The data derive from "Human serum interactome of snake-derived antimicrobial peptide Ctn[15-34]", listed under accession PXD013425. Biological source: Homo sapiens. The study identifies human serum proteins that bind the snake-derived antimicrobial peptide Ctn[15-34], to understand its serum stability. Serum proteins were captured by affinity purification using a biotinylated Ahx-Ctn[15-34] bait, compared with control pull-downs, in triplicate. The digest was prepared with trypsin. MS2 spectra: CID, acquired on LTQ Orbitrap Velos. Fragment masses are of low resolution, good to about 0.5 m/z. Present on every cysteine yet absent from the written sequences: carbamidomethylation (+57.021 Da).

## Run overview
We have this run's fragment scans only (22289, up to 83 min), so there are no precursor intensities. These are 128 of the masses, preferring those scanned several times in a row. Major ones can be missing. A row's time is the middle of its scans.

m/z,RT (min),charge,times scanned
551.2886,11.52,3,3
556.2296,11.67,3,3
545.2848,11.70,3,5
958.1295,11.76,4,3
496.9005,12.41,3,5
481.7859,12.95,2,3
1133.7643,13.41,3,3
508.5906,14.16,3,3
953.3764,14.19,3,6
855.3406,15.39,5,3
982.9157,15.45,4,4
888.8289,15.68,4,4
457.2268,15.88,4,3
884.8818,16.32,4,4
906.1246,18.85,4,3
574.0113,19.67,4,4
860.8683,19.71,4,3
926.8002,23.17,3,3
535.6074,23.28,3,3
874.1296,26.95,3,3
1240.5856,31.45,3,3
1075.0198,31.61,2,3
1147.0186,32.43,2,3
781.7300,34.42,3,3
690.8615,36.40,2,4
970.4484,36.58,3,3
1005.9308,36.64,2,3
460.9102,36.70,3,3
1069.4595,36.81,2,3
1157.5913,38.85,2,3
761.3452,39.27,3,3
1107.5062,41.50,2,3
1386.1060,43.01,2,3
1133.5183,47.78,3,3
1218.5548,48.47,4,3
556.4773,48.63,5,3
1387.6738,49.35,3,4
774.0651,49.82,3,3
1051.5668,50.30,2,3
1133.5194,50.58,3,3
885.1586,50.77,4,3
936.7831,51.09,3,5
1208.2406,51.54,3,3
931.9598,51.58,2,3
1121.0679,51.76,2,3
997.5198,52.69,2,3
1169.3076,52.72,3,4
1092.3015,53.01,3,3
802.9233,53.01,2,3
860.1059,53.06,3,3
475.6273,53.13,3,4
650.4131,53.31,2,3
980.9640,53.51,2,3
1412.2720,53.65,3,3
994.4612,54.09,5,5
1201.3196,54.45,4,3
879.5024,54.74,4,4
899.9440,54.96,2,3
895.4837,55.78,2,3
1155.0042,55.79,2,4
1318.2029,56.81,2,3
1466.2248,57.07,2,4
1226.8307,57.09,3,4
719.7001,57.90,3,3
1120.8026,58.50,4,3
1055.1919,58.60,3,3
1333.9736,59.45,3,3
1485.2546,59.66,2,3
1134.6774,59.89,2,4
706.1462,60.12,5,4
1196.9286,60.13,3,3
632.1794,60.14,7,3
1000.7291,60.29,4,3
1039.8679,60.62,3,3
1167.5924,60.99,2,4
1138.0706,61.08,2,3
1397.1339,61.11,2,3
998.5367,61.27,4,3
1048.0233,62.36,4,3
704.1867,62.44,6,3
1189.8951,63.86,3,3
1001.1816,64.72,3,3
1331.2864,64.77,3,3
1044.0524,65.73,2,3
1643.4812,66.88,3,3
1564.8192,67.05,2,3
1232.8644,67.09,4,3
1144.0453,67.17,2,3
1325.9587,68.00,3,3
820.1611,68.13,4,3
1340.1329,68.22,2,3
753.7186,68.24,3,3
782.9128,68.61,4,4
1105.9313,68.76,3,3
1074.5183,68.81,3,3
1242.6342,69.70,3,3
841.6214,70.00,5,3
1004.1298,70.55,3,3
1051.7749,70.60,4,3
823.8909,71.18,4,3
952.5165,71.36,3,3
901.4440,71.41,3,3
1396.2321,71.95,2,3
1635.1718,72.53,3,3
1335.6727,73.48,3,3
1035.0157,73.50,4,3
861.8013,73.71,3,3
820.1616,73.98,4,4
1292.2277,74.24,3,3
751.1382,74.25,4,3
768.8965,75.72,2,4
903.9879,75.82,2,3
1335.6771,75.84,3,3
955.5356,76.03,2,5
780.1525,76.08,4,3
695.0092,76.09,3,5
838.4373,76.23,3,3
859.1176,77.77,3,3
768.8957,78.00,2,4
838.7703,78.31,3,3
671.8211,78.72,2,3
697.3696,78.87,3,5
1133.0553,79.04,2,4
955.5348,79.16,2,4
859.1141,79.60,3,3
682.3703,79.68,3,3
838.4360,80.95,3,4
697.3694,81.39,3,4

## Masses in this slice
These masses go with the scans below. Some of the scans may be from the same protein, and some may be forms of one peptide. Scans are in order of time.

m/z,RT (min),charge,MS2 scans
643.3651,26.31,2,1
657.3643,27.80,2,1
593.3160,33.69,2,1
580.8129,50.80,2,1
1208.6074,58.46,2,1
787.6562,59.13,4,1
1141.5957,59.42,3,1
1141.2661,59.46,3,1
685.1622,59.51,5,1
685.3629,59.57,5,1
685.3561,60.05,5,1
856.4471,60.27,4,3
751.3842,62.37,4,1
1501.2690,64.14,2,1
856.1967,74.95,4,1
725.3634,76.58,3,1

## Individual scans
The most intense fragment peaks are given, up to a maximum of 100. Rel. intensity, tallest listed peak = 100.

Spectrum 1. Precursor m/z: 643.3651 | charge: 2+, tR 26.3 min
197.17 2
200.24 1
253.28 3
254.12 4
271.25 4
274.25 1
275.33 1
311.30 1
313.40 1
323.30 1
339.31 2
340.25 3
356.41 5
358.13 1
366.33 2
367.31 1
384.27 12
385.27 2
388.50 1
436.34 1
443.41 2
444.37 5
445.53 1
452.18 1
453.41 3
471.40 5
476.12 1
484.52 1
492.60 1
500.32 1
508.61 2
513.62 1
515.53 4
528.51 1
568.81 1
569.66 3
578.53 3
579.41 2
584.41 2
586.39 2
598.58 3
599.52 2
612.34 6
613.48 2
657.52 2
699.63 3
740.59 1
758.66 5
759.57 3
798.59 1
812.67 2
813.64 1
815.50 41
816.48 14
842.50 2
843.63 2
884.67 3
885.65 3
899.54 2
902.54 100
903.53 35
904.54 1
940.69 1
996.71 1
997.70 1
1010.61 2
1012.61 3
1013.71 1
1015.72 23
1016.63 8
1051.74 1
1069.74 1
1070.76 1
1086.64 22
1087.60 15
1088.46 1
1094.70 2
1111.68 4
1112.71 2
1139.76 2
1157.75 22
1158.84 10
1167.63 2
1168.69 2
Interpreted peaks: y4 at 444.37; y5 +A at 515.53; y8 +GEN at 815.50; y9 +S at 902.54; y10 +I at 1015.72; y11 +A at 1086.64; y12 +A at 1157.75; b3 +KAA at 271.25; b4 +I at 384.27; b5 +S at 471.40; b9 at 842.50; b11 +GL at 1012.61; b12 +V at 1111.68; y6-NH3 at 612.34; y9-H2O at 884.67; b3-H2O at 253.28; b3-NH3 at 254.12; b5-H2O at 453.41; b12-NH3 at 1094.70; a4 at 356.41; b4 isotope at 385.27; y4 isotope at 445.53; y6-NH3 isotope at 613.48; y8 isotope at 816.48; b9 isotope at 843.63; y9 isotope at 903.53; b11 isotope at 1013.71; y10 isotope at 1016.63; y11 isotope at 1087.60; b12 isotope at 1112.71; y12 isotope at 1158.84
ID: KAAISGENAGLVR 99%
Source protein: Inter-alpha-trypsin inhibitor heavy chain H1 (ITIH1, P19827)

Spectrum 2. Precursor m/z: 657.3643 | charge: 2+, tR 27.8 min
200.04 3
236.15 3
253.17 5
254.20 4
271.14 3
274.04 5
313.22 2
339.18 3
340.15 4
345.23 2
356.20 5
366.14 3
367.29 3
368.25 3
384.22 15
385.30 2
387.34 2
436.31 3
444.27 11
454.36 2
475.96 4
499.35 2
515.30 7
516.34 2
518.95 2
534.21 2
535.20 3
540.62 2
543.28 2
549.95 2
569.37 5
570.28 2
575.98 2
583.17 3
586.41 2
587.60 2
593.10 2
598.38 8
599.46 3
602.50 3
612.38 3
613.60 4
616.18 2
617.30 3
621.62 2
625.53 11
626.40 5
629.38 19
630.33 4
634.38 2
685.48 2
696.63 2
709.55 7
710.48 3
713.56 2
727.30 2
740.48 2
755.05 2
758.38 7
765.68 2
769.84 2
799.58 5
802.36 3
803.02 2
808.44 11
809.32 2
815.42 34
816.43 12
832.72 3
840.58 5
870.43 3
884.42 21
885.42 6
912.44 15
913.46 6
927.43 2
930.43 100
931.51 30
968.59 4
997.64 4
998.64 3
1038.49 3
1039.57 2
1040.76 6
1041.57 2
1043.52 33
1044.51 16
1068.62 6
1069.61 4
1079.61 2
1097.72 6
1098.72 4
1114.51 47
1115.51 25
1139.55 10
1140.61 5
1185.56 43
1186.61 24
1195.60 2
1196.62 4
Against scan 1, the neutral mass is about 28.00 Da heavier. Shared peaks include scan 1's b3, b4, y4, y5 and y8. Moved by the same mass: scan 1's b9 to 870.43, b12 to 1139.55, y9 to 930.43, y10 to 1043.52, y11 to 1114.51.
Interpreted peaks: y3 +LVR at 387.34; y4 +G at 444.27; y5 +A at 515.30; y6 +N at 629.38; y7 +E at 758.38; y8 +G at 815.42; y9 +S[Formyl] at 930.43; y10 +I at 1043.52; y11 +A at 1114.51; y12 +A at 1185.56; b2 +KA at 200.04; b3 +A at 271.14; b4 +I at 384.22; b9 at 870.43; b10 +G at 927.43; b12 +LV at 1139.55; y6-NH3 at 612.38; y9-H2O at 912.44; b3-H2O at 253.17; b4-H2O at 366.14; b4-NH3 at 367.29; a4 at 356.20; b4 isotope at 385.30; y5 isotope at 516.34; y6 isotope at 630.33; y8 isotope at 816.43; y9 isotope at 931.51; y10 isotope at 1044.51; y11 isotope at 1115.51; b12 isotope at 1140.61; y12 isotope at 1186.61
ID: KAAIS[Formyl]GENAGLVR 90%
Source protein: Inter-alpha-trypsin inhibitor heavy chain H1 (ITIH1, P19827)

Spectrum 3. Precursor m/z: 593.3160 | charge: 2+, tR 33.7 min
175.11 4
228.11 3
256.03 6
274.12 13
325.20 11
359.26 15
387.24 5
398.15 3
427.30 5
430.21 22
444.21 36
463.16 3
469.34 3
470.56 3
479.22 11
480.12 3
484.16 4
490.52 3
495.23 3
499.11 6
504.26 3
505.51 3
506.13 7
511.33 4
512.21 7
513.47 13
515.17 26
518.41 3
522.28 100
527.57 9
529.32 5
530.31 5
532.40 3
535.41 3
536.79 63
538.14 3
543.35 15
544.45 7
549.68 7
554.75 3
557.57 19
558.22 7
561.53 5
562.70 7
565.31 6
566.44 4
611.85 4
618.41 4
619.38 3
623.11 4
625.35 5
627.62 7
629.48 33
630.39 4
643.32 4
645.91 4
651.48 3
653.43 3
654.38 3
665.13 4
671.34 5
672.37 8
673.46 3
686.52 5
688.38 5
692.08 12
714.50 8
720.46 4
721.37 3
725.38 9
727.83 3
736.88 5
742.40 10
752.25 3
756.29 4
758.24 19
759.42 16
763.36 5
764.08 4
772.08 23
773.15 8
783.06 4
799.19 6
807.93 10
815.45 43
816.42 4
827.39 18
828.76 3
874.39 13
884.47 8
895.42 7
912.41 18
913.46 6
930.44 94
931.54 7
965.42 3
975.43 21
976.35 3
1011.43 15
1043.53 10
Compared with scan 2, this peptide measures about 128.10 Da lighter. Shared peaks include that scan's y3, y4, y5, y6, y7, y8, y9 and y10. Moved by the same mass: that scan's b9 to 742.40 (b8 here), b10 to 799.19 (b9 here), b12 to 1011.43 (b11 here).
Interpreted peaks: y1 +R at 175.11; y2 +V at 274.12; y3 +L at 387.24; y4 +G at 444.21; y5 +A at 515.17; y6 +N at 629.48; y7 +E at 758.24; y8 +G at 815.45; y9 +S[Formyl] at 930.44; y10 +I at 1043.53; y10++ at 522.28; b7 at 671.34; b8 +A at 742.40; b9 +G at 799.19; b10 +L at 912.41; b11 +V at 1011.43; y10-H2O++ at 513.47; b8-NH3 at 725.38; b10-NH3 at 895.42; a3 at 228.11; a10 at 884.47; y6 isotope at 630.39; y8 isotope at 816.42; y9 isotope at 931.54
ID: AAIS[Formyl]GENAGLVR 90%
Source protein: Inter-alpha-trypsin inhibitor heavy chain H1 (ITIH1, P19827)

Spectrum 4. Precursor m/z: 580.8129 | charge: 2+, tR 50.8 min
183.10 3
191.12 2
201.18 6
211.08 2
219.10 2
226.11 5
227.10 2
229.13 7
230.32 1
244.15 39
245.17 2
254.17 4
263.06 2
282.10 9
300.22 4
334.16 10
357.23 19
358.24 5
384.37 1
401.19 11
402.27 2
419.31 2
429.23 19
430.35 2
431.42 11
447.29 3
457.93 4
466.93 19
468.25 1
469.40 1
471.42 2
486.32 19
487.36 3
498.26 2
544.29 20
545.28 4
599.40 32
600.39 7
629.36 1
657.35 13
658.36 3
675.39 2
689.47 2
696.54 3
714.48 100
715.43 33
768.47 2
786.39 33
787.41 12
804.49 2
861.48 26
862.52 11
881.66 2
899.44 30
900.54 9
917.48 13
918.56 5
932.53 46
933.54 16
Interpreted peaks: y2 +PK at 244.15; y3 +I at 357.23; y4 +E at 486.32; y5 +L at 599.40; y6 +D at 714.48; y7 +F at 861.48; y7++ at 431.42; y8 +A at 932.53; y8++ at 466.93; b2 +EV at 229.13; b3 +A at 300.22; b4 +F at 447.29; b6 +DL at 675.39; b8 +EI at 917.48; y2-H2O at 226.11; y6-H2O at 696.54; b2-H2O at 211.08; b3-H2O at 282.10; b4-H2O at 429.23; b5-H2O at 544.29; b6-H2O at 657.35; b7-H2O at 786.39; b8-H2O at 899.44; a2 at 201.18; y3 isotope at 358.24; b4-H2O isotope at 430.35; y4 isotope at 487.36; y5 isotope at 600.39; y6 isotope at 715.43; b7-H2O isotope at 787.41; y7 isotope at 862.52; b8-H2O isotope at 900.54; b8 isotope at 918.56; y8 isotope at 933.54
ID: EVAFDLEIPK 99%
Source protein: Inter-alpha-trypsin inhibitor heavy chain H1 (ITIH1, P19827)

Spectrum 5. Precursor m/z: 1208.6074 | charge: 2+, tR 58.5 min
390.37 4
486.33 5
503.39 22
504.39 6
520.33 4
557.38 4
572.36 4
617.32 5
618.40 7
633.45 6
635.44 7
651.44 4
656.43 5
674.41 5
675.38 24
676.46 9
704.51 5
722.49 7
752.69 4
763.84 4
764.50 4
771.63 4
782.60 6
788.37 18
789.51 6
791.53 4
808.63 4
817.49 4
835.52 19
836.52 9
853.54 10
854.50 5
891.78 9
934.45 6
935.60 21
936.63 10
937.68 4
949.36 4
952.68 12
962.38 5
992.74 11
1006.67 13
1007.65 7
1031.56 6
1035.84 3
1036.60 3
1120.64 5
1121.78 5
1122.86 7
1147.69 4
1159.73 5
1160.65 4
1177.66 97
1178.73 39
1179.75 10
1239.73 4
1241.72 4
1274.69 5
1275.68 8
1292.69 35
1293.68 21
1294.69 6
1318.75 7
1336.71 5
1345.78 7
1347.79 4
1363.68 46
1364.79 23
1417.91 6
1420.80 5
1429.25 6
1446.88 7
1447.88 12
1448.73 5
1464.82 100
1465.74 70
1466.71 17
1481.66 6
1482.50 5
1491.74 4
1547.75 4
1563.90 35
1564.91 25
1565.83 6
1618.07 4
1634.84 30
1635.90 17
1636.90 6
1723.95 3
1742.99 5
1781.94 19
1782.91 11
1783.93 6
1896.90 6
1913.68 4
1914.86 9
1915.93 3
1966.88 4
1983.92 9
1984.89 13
Interpreted peaks: y3 +KDK at 390.37; y4 +I at 503.39; y5 +D at 618.40; y6 +G at 675.38; y7 +I at 788.37; y8 +F at 935.60; y9 +A at 1006.67; y10 +N at 1120.64; y11 +G at 1177.66; y12 +D at 1292.69; y13 +A at 1363.68; y14 +T at 1464.82; y15 +V at 1563.90; y16 +A at 1634.84; y17 +F at 1781.94; y17++ at 891.78; y19 +SD at 1983.92; y19++ at 992.74; b5 at 520.33; b6 +D at 635.44; b8 +FA at 853.54; b9 +V at 952.68; b12 +TAD at 1239.73; b15 +GNA at 1481.66; y4-NH3 at 486.33; y11-H2O at 1159.73; y12-H2O at 1274.69; y12-NH3 at 1275.68; y13-H2O at 1345.78; y19-NH3 at 1966.88; b6-H2O at 617.32; b7-H2O at 764.50; b8-H2O at 835.52; b9-H2O at 934.45; b17-H2O at 1723.95; y4 isotope at 504.39; y6 isotope at 676.46; y7 isotope at 789.51; b8-H2O isotope at 836.52; b8 isotope at 854.50; y8 isotope at 936.63; y9 isotope at 1007.65; y11 isotope at 1178.73; y12 isotope at 1293.68; y13 isotope at 1364.79; y14 isotope at 1465.74; b15 isotope at 1482.50; y15 isotope at 1564.91; y16 isotope at 1635.90; y17 isotope at 1782.91; y19 isotope at 1984.89
ID: TAFISDFAVTADGNAFIGDIKDK 99%
Source protein: Inter-alpha-trypsin inhibitor heavy chain H1 (ITIH1, P19827)

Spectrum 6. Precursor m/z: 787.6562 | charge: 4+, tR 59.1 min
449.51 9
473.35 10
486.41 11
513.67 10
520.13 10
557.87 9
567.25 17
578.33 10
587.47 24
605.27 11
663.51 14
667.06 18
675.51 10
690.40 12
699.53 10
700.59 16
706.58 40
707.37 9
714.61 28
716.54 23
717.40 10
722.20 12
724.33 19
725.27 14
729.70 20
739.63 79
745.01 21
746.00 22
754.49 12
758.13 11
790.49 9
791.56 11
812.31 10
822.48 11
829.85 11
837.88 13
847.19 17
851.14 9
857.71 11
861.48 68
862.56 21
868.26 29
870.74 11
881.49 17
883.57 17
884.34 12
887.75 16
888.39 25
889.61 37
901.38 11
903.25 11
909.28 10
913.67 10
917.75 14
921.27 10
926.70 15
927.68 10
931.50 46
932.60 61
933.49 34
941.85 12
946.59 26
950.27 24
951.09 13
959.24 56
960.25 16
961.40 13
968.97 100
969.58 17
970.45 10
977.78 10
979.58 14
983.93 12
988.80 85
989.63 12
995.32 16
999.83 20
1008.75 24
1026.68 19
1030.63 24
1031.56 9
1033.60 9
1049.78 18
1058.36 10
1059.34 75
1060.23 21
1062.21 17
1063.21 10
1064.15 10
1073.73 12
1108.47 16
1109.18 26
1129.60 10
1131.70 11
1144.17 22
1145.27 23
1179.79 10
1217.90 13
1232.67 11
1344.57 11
Relative to scan 4, the neutral mass is about 1986.98 Da heavier. Shared peaks include that scan's y4, y6, y7 and y8.
Interpreted peaks: y4 at 486.41; y6 +DL at 714.61; y7 +F at 861.48; y8 +A at 932.60; y17++ at 959.24; y18++ +V at 1008.75; y19++ +V at 1058.36; b9 at 1033.60; b19++ at 1059.34; b19+++ at 706.58; b20+++ +V at 739.63; b21++ +A at 1144.17; b22++ +F at 1217.90; b26+++ at 968.97; b25+++ or y25+++ at 931.50; y7 isotope at 862.56; y8 isotope at 933.49
ID: FAHYVVTSQVVNTANEAREVAFDLEIPK 90%
Source protein: Inter-alpha-trypsin inhibitor heavy chain H1 (ITIH1, P19827)

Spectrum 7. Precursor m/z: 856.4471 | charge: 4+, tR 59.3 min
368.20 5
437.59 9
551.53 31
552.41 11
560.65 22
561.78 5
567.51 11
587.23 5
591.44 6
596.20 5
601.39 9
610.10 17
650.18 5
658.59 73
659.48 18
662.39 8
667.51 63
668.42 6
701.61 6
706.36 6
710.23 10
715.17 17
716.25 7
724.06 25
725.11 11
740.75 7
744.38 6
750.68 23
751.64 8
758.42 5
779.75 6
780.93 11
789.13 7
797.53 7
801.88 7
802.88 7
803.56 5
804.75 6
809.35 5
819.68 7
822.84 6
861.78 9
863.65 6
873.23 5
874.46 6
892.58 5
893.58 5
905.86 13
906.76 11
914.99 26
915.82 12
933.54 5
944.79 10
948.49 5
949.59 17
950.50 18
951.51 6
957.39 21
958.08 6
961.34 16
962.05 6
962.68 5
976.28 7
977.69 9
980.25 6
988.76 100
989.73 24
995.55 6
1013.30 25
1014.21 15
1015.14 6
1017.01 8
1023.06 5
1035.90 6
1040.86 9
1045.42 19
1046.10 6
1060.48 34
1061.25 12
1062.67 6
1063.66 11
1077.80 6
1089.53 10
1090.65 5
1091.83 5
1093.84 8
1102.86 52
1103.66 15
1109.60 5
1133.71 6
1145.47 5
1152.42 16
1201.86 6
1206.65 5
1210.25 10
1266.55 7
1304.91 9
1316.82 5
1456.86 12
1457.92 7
Interpreted peaks: y5 at 591.44; y6 +A at 662.39; y10 at 1089.53; y12 +SK at 1304.91; y16+++ at 567.51; y17++ +E at 914.99; y18++ +F at 988.76; y19++ +I at 1045.42; y20++ +D at 1102.86; y21++ +V at 1152.42; b7 at 892.58; b18++ at 1060.48; y14-H2O at 1456.86; b7-H2O at 874.46; y10 isotope at 1090.65; y14-H2O isotope at 1457.92
ID: Q[Deamidated]LVHHFEIDVDIFEPQGISKLDAQASFLPK 30%; alternatively QLVHHFEIDVDIFEPQ[Deamidated]GISKLDAQASFLPK 30%; alternatively QLVHHFEIDVDIFEPQGISKLDAQASFLPK isolated at M+1 15%; alternatively QLVHHFEIDVDIFEPQGISKLDAQ[Deamidated]ASFLPK 5%; alternatively none of these 20%
Source protein: Inter-alpha-trypsin inhibitor heavy chain H1 (ITIH1, P19827)

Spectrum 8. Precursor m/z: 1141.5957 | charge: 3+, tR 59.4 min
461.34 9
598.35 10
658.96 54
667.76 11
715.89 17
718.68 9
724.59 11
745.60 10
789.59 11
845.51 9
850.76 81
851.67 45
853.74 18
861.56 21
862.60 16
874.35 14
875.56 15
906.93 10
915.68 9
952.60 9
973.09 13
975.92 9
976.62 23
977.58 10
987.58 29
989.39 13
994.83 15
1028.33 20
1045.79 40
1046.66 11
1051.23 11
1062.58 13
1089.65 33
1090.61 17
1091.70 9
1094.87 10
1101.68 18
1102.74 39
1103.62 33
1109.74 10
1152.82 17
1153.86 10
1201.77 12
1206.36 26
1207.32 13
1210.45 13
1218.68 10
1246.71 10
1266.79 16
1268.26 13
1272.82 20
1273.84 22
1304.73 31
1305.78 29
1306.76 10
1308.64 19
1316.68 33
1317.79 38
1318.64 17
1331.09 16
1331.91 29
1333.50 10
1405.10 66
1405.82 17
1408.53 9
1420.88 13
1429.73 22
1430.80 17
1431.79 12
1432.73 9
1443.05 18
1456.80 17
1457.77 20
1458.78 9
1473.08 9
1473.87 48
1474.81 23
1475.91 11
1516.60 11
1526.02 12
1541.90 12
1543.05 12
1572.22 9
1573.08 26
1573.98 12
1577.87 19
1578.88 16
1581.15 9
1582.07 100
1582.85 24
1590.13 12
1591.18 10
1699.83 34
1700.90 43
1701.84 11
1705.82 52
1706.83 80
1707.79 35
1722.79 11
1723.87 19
Interpreted peaks: y16 at 1700.90; y16++ at 850.76; y17++ +E at 915.68; y18++ +F at 989.39; y19++ +I at 1045.79; y21++ +VD at 1152.82; y22++ +D at 1210.45; y23++ +I at 1266.79; y24++ +E at 1331.09; y25++ +F at 1405.10; y27++ +HH at 1541.90; b11 at 1333.50; b14 +IFE at 1722.79; b23++ at 1316.68; y14-H2O at 1457.77; b4-NH3 at 461.34; b5-NH3 at 598.35; b8-NH3 at 987.58; b12-NH3 at 1429.73; b14-NH3 at 1705.82; y11 or b10 at 1218.68; b12-NH3 isotope at 1430.80; y14-H2O isotope at 1458.78; y16 isotope at 1701.84
ID: QLVHHFEIDVDIFEPQGISKLDAQ[Deamidated]ASFLPK 75%; alternatively QLVHHFEIDVDIFEPQ[Deamidated]GISKLDAQASFLPK 10%
Localization is not certain.
Source protein: Inter-alpha-trypsin inhibitor heavy chain H1 (ITIH1, P19827)

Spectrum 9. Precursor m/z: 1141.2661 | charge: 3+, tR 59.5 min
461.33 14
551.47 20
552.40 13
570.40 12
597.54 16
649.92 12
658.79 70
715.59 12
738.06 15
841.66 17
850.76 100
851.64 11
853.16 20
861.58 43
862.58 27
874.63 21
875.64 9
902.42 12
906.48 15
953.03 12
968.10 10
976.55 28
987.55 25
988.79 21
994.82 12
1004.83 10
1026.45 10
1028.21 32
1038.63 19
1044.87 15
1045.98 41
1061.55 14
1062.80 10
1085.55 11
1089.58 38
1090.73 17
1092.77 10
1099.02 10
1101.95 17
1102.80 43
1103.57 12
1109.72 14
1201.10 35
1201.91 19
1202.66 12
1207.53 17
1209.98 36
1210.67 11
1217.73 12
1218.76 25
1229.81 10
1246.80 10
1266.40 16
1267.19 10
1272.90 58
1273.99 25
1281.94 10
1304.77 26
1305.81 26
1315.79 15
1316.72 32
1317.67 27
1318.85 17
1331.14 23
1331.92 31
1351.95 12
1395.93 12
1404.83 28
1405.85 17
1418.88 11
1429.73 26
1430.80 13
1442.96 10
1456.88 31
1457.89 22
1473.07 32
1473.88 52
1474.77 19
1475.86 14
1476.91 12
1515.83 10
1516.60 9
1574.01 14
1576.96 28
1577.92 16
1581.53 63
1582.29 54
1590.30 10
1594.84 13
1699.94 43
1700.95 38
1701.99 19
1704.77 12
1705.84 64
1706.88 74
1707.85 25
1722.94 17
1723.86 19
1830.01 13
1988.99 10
Interpreted peaks: y8 at 861.58; y9 +D at 976.55; y10 +L at 1089.58; y11 +K at 1217.73; y12 +S at 1304.77; y14++ +GI at 738.06; y16 +PQ at 1699.94; y16++ at 850.76; y20++ at 1102.80; y22++ +DV at 1209.98; y23++ +I at 1266.40; y24++ +E at 1331.14; y26++ +HF at 1473.07; y27+++ +H at 1028.21; b10 at 1218.76; b14 at 1722.94; b23++ at 1316.72; b4-NH3 at 461.33; b8-NH3 at 987.55; b12-NH3 at 1429.73; b14-H2O at 1704.77; b14-NH3 at 1705.84; y8 isotope at 862.58; y10 isotope at 1090.73; y12 isotope at 1305.81; b12-NH3 isotope at 1430.80; y16 isotope at 1700.95; b14-NH3 isotope at 1706.88; b14 isotope at 1723.86
ID: QLVHHFEIDVDIFEPQGISKLDAQASFLPK 98%
Source protein: Inter-alpha-trypsin inhibitor heavy chain H1 (ITIH1, P19827)

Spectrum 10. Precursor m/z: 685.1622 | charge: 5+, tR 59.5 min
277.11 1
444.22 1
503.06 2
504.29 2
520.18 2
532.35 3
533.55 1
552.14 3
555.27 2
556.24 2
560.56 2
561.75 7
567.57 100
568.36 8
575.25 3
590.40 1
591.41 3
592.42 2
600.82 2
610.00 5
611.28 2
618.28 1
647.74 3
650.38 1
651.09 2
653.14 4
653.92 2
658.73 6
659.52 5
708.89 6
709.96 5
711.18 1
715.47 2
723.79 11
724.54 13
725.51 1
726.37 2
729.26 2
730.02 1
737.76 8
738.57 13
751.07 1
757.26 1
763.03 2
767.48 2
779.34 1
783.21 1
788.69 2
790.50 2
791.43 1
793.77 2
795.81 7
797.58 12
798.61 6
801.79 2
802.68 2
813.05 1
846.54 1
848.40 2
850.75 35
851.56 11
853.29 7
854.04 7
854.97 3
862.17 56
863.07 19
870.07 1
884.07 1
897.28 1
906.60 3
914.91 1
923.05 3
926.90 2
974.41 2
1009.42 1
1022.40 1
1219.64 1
Interpreted peaks: y5 at 591.41; y14++ at 737.76; y16++ +PQ at 850.75; y16+++ at 567.57; b9++ at 560.56; b12++ +VDI at 723.79; b13++ +F at 797.58; b14++ +E at 862.17; y5 isotope at 592.42
ID: QLVHHFEIDVDIFEPQGISKLDAQASFLPK 90%
Source protein: Inter-alpha-trypsin inhibitor heavy chain H1 (ITIH1, P19827)

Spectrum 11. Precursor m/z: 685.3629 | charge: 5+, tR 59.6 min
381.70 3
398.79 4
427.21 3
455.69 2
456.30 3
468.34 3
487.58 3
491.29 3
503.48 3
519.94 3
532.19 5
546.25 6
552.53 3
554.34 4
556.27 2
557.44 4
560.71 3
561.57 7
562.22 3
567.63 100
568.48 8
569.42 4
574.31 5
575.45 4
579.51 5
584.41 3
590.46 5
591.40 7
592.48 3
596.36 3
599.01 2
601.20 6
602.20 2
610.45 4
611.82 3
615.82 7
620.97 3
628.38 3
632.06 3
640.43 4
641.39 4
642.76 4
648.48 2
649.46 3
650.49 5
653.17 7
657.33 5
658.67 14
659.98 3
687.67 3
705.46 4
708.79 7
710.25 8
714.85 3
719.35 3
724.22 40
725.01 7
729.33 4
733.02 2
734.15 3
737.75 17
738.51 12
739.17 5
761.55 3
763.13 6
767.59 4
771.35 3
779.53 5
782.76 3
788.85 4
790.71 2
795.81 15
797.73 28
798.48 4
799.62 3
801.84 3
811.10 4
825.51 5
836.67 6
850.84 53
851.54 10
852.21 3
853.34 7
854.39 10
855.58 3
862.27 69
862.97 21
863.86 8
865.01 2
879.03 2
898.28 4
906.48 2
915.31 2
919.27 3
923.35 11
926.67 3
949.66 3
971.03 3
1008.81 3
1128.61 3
Interpreted peaks: y5 at 591.40; y14++ at 737.75; y16++ +PQ at 850.84; y16+++ at 567.63; b12++ at 724.22; b13++ +F at 797.73; b14++ +E at 862.27; b22+++ at 854.39; y5 isotope at 592.48
ID: QLVHHFEIDVDIFEPQGISKLDAQASFLPK isolated at M+1 30%; alternatively none of these 70%
Source protein: Inter-alpha-trypsin inhibitor heavy chain H1 (ITIH1, P19827), if the peptide is right

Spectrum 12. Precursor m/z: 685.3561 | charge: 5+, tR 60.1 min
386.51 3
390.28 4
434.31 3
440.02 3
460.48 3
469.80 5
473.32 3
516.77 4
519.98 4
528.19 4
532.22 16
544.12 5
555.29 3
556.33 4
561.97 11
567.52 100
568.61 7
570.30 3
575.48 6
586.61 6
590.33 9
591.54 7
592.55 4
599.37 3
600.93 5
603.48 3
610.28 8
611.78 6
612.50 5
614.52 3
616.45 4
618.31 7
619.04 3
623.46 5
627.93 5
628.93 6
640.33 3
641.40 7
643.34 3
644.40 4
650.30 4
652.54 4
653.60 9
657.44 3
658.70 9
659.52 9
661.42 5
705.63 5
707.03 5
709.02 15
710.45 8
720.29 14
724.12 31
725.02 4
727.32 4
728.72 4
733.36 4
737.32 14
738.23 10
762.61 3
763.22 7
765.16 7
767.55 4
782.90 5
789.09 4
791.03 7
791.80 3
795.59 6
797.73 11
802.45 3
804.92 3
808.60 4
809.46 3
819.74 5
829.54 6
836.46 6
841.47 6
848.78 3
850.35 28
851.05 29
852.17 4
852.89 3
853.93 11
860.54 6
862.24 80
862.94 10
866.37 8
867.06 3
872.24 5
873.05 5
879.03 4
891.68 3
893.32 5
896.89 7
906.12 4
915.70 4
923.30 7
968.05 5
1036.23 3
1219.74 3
Interpreted peaks: y16++ at 851.05; y16+++ at 567.52; b12++ at 724.12; b13++ +F at 797.73; b14++ +E at 862.24
ID: QLVHHFEIDVDIFEPQ[Deamidated]GISKLDAQASFLPK 25%; alternatively Q[Deamidated]LVHHFEIDVDIFEPQGISKLDAQASFLPK 20%; alternatively QLVHHFEIDVDIFEPQGISKLDAQ[Deamidated]ASFLPK 10%; alternatively none of these 45%
Localization is not certain.
Source protein: Inter-alpha-trypsin inhibitor heavy chain H1 (ITIH1, P19827), if the peptide is right

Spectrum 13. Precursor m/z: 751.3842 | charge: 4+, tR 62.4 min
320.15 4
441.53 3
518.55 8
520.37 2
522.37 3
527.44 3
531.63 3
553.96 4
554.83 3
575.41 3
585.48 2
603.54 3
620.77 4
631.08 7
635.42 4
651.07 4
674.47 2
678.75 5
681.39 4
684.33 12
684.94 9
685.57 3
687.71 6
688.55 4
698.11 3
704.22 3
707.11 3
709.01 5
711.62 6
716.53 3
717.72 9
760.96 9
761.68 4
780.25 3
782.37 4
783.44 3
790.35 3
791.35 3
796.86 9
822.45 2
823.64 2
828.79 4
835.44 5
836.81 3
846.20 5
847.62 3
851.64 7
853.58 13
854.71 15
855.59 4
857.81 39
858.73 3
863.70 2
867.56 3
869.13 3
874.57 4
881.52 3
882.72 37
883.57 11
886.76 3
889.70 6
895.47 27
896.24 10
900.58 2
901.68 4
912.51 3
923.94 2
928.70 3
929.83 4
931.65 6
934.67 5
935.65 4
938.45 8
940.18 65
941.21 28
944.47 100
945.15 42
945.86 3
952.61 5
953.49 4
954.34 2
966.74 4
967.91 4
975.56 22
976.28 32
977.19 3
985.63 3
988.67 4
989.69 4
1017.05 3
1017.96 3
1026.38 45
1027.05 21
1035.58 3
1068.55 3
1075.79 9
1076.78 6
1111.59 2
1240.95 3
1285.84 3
Against scan 5, this peptide measures about 586.31 Da heavier. Recurring here: scan 5's b5, b6, b8 and b9.
Interpreted peaks: y7 at 847.62; y13++ at 760.96; y14++ +A at 796.86; y16++ +GN[Deamidated] at 882.72; y17++ +D at 940.18; y19++ +TA at 1026.38; y19+++ at 684.33; y20++ +V at 1075.79; y20+++ at 717.72; y24+++ at 857.81; y25+++ +I at 895.47; y26+++ +F at 944.47; b3 +TAF at 320.15; b5 +IS at 520.37; b6 +D at 635.42; b7 +F at 782.37; b8 +A at 853.58; b9 +V at 952.61; y8 or y18++ at 975.56; b9 isotope at 953.49
ID: TAFISDFAVTADGN[Deamidated]AFIGDIKDKVTAWK 75%; alternatively none of these 25%
Source protein: Inter-alpha-trypsin inhibitor heavy chain H1 (ITIH1, P19827), if the peptide is right

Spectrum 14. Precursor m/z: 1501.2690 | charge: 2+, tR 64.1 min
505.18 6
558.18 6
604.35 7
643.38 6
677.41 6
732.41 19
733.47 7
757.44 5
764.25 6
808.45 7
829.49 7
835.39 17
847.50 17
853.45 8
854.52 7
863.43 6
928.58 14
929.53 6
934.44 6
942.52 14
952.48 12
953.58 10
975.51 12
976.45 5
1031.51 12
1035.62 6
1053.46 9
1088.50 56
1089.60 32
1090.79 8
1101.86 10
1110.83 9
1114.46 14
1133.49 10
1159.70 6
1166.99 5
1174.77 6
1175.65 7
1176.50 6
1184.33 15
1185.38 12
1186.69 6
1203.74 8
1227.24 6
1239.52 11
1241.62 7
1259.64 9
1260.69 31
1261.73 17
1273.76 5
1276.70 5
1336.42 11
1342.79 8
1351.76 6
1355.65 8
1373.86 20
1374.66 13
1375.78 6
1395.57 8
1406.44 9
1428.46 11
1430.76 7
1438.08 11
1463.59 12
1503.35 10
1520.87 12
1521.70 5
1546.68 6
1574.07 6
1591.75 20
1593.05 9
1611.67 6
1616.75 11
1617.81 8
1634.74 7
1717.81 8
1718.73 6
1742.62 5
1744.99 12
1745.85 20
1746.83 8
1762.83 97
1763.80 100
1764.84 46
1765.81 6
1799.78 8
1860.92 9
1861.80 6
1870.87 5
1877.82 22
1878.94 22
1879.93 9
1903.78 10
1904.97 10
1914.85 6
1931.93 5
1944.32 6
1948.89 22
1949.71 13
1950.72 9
Relative to scan 5, the neutral mass is about 585.32 Da heavier. Recurring here: that scan's b9 and b12. Moved by the same mass: that scan's y3 to 975.51 (y8 here), y4 to 1088.50 (y9 here), y5 to 1203.74 (y10 here), y6 to 1260.69 (y11 here), y7 to 1373.86 (y12 here).
Interpreted peaks: y4 at 505.18; y5 +V at 604.35; y6 +K at 732.41; y7 +D at 847.50; y8 +K at 975.51; y9 +I at 1088.50; y10 +D at 1203.74; y11 +G at 1260.69; y12 +I at 1373.86; y13 +F at 1520.87; y14 +A at 1591.75; y16 +GN at 1762.83; y17 +D at 1877.82; y18 +A at 1948.89; y21++ +AVT at 1110.83; y22++ +F at 1184.33; y23++ +D at 1241.62; b9 at 952.48; b10 +T at 1053.46; b12 +AD at 1239.52; y7-H2O at 829.49; y10-NH3 at 1186.69; y12-H2O at 1355.65; y16-NH3 at 1745.85; y17-NH3 at 1860.92; y18-NH3 at 1931.93; b7-H2O at 764.25; b8-H2O at 835.39; b9-H2O at 934.44; b10-H2O at 1035.62; b15-H2O at 1463.59; b16-NH3 at 1611.67; b8 or y15++ at 853.45; y6 isotope at 733.47; y8 isotope at 976.45; y9 isotope at 1089.60; y11 isotope at 1261.73; y13 isotope at 1521.70; y16-NH3 isotope at 1746.83; y16 isotope at 1763.80; y17-NH3 isotope at 1861.80; y17 isotope at 1878.94; y18 isotope at 1949.71
ID: TAFISDFAVTADGNAFIGDIKDKVTAWK 99%
Source protein: Inter-alpha-trypsin inhibitor heavy chain H1 (ITIH1, P19827)

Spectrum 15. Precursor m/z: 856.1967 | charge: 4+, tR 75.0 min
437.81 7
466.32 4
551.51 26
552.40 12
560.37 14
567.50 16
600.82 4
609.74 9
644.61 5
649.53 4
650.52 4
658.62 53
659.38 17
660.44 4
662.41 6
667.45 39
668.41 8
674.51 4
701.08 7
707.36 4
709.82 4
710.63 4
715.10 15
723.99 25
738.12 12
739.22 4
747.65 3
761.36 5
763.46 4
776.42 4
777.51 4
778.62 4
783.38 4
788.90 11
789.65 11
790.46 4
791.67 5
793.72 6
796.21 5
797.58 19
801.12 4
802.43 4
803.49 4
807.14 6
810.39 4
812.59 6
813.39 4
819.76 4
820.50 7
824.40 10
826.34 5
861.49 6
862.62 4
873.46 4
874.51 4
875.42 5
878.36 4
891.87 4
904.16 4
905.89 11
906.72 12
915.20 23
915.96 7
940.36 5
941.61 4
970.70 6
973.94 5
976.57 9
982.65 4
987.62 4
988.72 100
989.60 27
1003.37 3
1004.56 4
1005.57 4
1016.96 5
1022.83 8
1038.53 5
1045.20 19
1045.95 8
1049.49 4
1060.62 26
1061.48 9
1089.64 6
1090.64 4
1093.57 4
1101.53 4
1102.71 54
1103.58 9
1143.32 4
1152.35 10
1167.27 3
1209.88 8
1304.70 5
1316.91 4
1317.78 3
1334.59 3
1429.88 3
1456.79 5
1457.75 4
Same neutral mass as scan 10, in a different charge state, but 15 min later. Recurring here: scan 10's b9++, b12++, b13++, y14++ and y16+++.
Interpreted peaks: y6 at 662.41; y8 +AQ at 861.49; y9 +D at 976.57; y10 +L at 1089.64; y12 +SK at 1304.70; y14++ +GI at 738.12; y16+++ +PQ at 567.50; y17++ +E at 915.20; y18++ +F at 988.72; y19++ +I at 1045.20; y20++ +D at 1102.71; y21++ +V at 1152.35; y22++ +D at 1209.88; b8 at 1004.56; b9++ +D at 560.37; b11++ +VD at 667.45; b12++ +I at 723.99; b13++ +F at 797.58; b27+++ at 1022.83; b7-H2O at 873.46; b10++ or y11++ at 609.74; y8 isotope at 862.62; y10 isotope at 1090.64
ID: QLVHHFEIDVDIFEPQGISKLDAQASFLPK 99%
Source protein: Inter-alpha-trypsin inhibitor heavy chain H1 (ITIH1, P19827)

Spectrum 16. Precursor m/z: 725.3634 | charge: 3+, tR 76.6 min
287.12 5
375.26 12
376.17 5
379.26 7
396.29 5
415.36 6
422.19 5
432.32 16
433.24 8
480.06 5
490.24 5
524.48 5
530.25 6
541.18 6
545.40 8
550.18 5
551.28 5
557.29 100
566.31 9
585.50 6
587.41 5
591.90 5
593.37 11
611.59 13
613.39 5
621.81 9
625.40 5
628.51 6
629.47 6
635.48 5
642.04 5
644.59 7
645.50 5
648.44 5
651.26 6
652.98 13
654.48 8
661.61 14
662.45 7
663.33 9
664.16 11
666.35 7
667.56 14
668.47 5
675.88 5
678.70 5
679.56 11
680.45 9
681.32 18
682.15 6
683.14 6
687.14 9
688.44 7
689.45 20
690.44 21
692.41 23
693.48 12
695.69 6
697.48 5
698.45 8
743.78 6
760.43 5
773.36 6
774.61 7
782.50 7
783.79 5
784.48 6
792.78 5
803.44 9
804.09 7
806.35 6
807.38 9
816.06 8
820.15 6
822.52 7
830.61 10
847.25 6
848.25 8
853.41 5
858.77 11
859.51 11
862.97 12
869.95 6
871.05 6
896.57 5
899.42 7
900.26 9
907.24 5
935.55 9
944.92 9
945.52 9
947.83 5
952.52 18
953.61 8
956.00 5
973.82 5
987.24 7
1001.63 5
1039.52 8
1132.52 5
Relative to scan 5, this peptide measures about 242.13 Da lighter. Shared peaks include scan 5's b8 and b9. Shifted by that mass: scan 5's y11 to 935.55 (y9 here).
Interpreted peaks: y3 +DIK at 375.26; y4 +G at 432.32; y5 +I at 545.40; y6 +F at 692.41; y9 +GN[Deamidated]A at 935.55; y13++ at 661.61; b7 at 782.50; b8 +A at 853.41; b9 +V at 952.52; y6 isotope at 693.48; b9 isotope at 953.61
ID: TAFISDFAVTADGN[Deamidated]AFIGDIK 50%; alternatively TAFISDFAVTADGNAFIGDIK isolated at M+1 45%
The 1 Da shift has two readings: isotope or deamidation.
Source protein: Inter-alpha-trypsin inhibitor heavy chain H1 (ITIH1, P19827)

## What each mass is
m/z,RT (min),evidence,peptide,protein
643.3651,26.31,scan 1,KAAISGENAGLVR,ITIH1
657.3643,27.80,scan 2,KAAIS[Formyl]GENAGLVR,ITIH1
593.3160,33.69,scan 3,AAIS[Formyl]GENAGLVR,ITIH1
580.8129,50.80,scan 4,EVAFDLEIPK,ITIH1
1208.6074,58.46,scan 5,TAFISDFAVTADGNAFIGDIKDK,ITIH1
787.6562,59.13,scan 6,FAHYVVTSQVVNTANEAREVAFDLEIPK,ITIH1
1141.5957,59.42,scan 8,QLVHHFEIDVDIFEPQGISKLDAQ[Deamidated]ASFLPK (site uncertain),ITIH1
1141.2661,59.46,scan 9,QLVHHFEIDVDIFEPQGISKLDAQASFLPK,ITIH1
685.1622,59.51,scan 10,QLVHHFEIDVDIFEPQGISKLDAQASFLPK,ITIH1
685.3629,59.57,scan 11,QLVHHFEIDVDIFEPQGISKLDAQASFLPK isolated at M+1 (only a guess),"ITIH1, if the peptide is right"
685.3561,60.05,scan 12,QLVHHFEIDVDIFEPQ[Deamidated]GISKLDAQASFLPK (only a guess),"ITIH1, if the peptide is right"
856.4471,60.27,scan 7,Q[Deamidated]LVHHFEIDVDIFEPQGISKLDAQASFLPK (modification uncertain),ITIH1
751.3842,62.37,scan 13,TAFISDFAVTADGN[Deamidated]AFIGDIKDKVTAWK (uncertain),"ITIH1, if the peptide is right"
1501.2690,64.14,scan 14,TAFISDFAVTADGNAFIGDIKDKVTAWK,ITIH1
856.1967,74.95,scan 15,QLVHHFEIDVDIFEPQGISKLDAQASFLPK,ITIH1
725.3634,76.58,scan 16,TAFISDFAVTADGN[Deamidated]AFIGDIK (uncertain),ITIH1

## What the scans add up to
- Scans 1, 2, 3, 4, 5, 6, 7, 8, 9, 10, 14, 15 and 16: 8 peptides of Inter-alpha-trypsin inhibitor heavy chain H1 (ITIH1, P19827). These scans cover residues 66-121, 125-137 and 185-214 of its 911 residues. Scans 11, 12 and 13 may belong here too.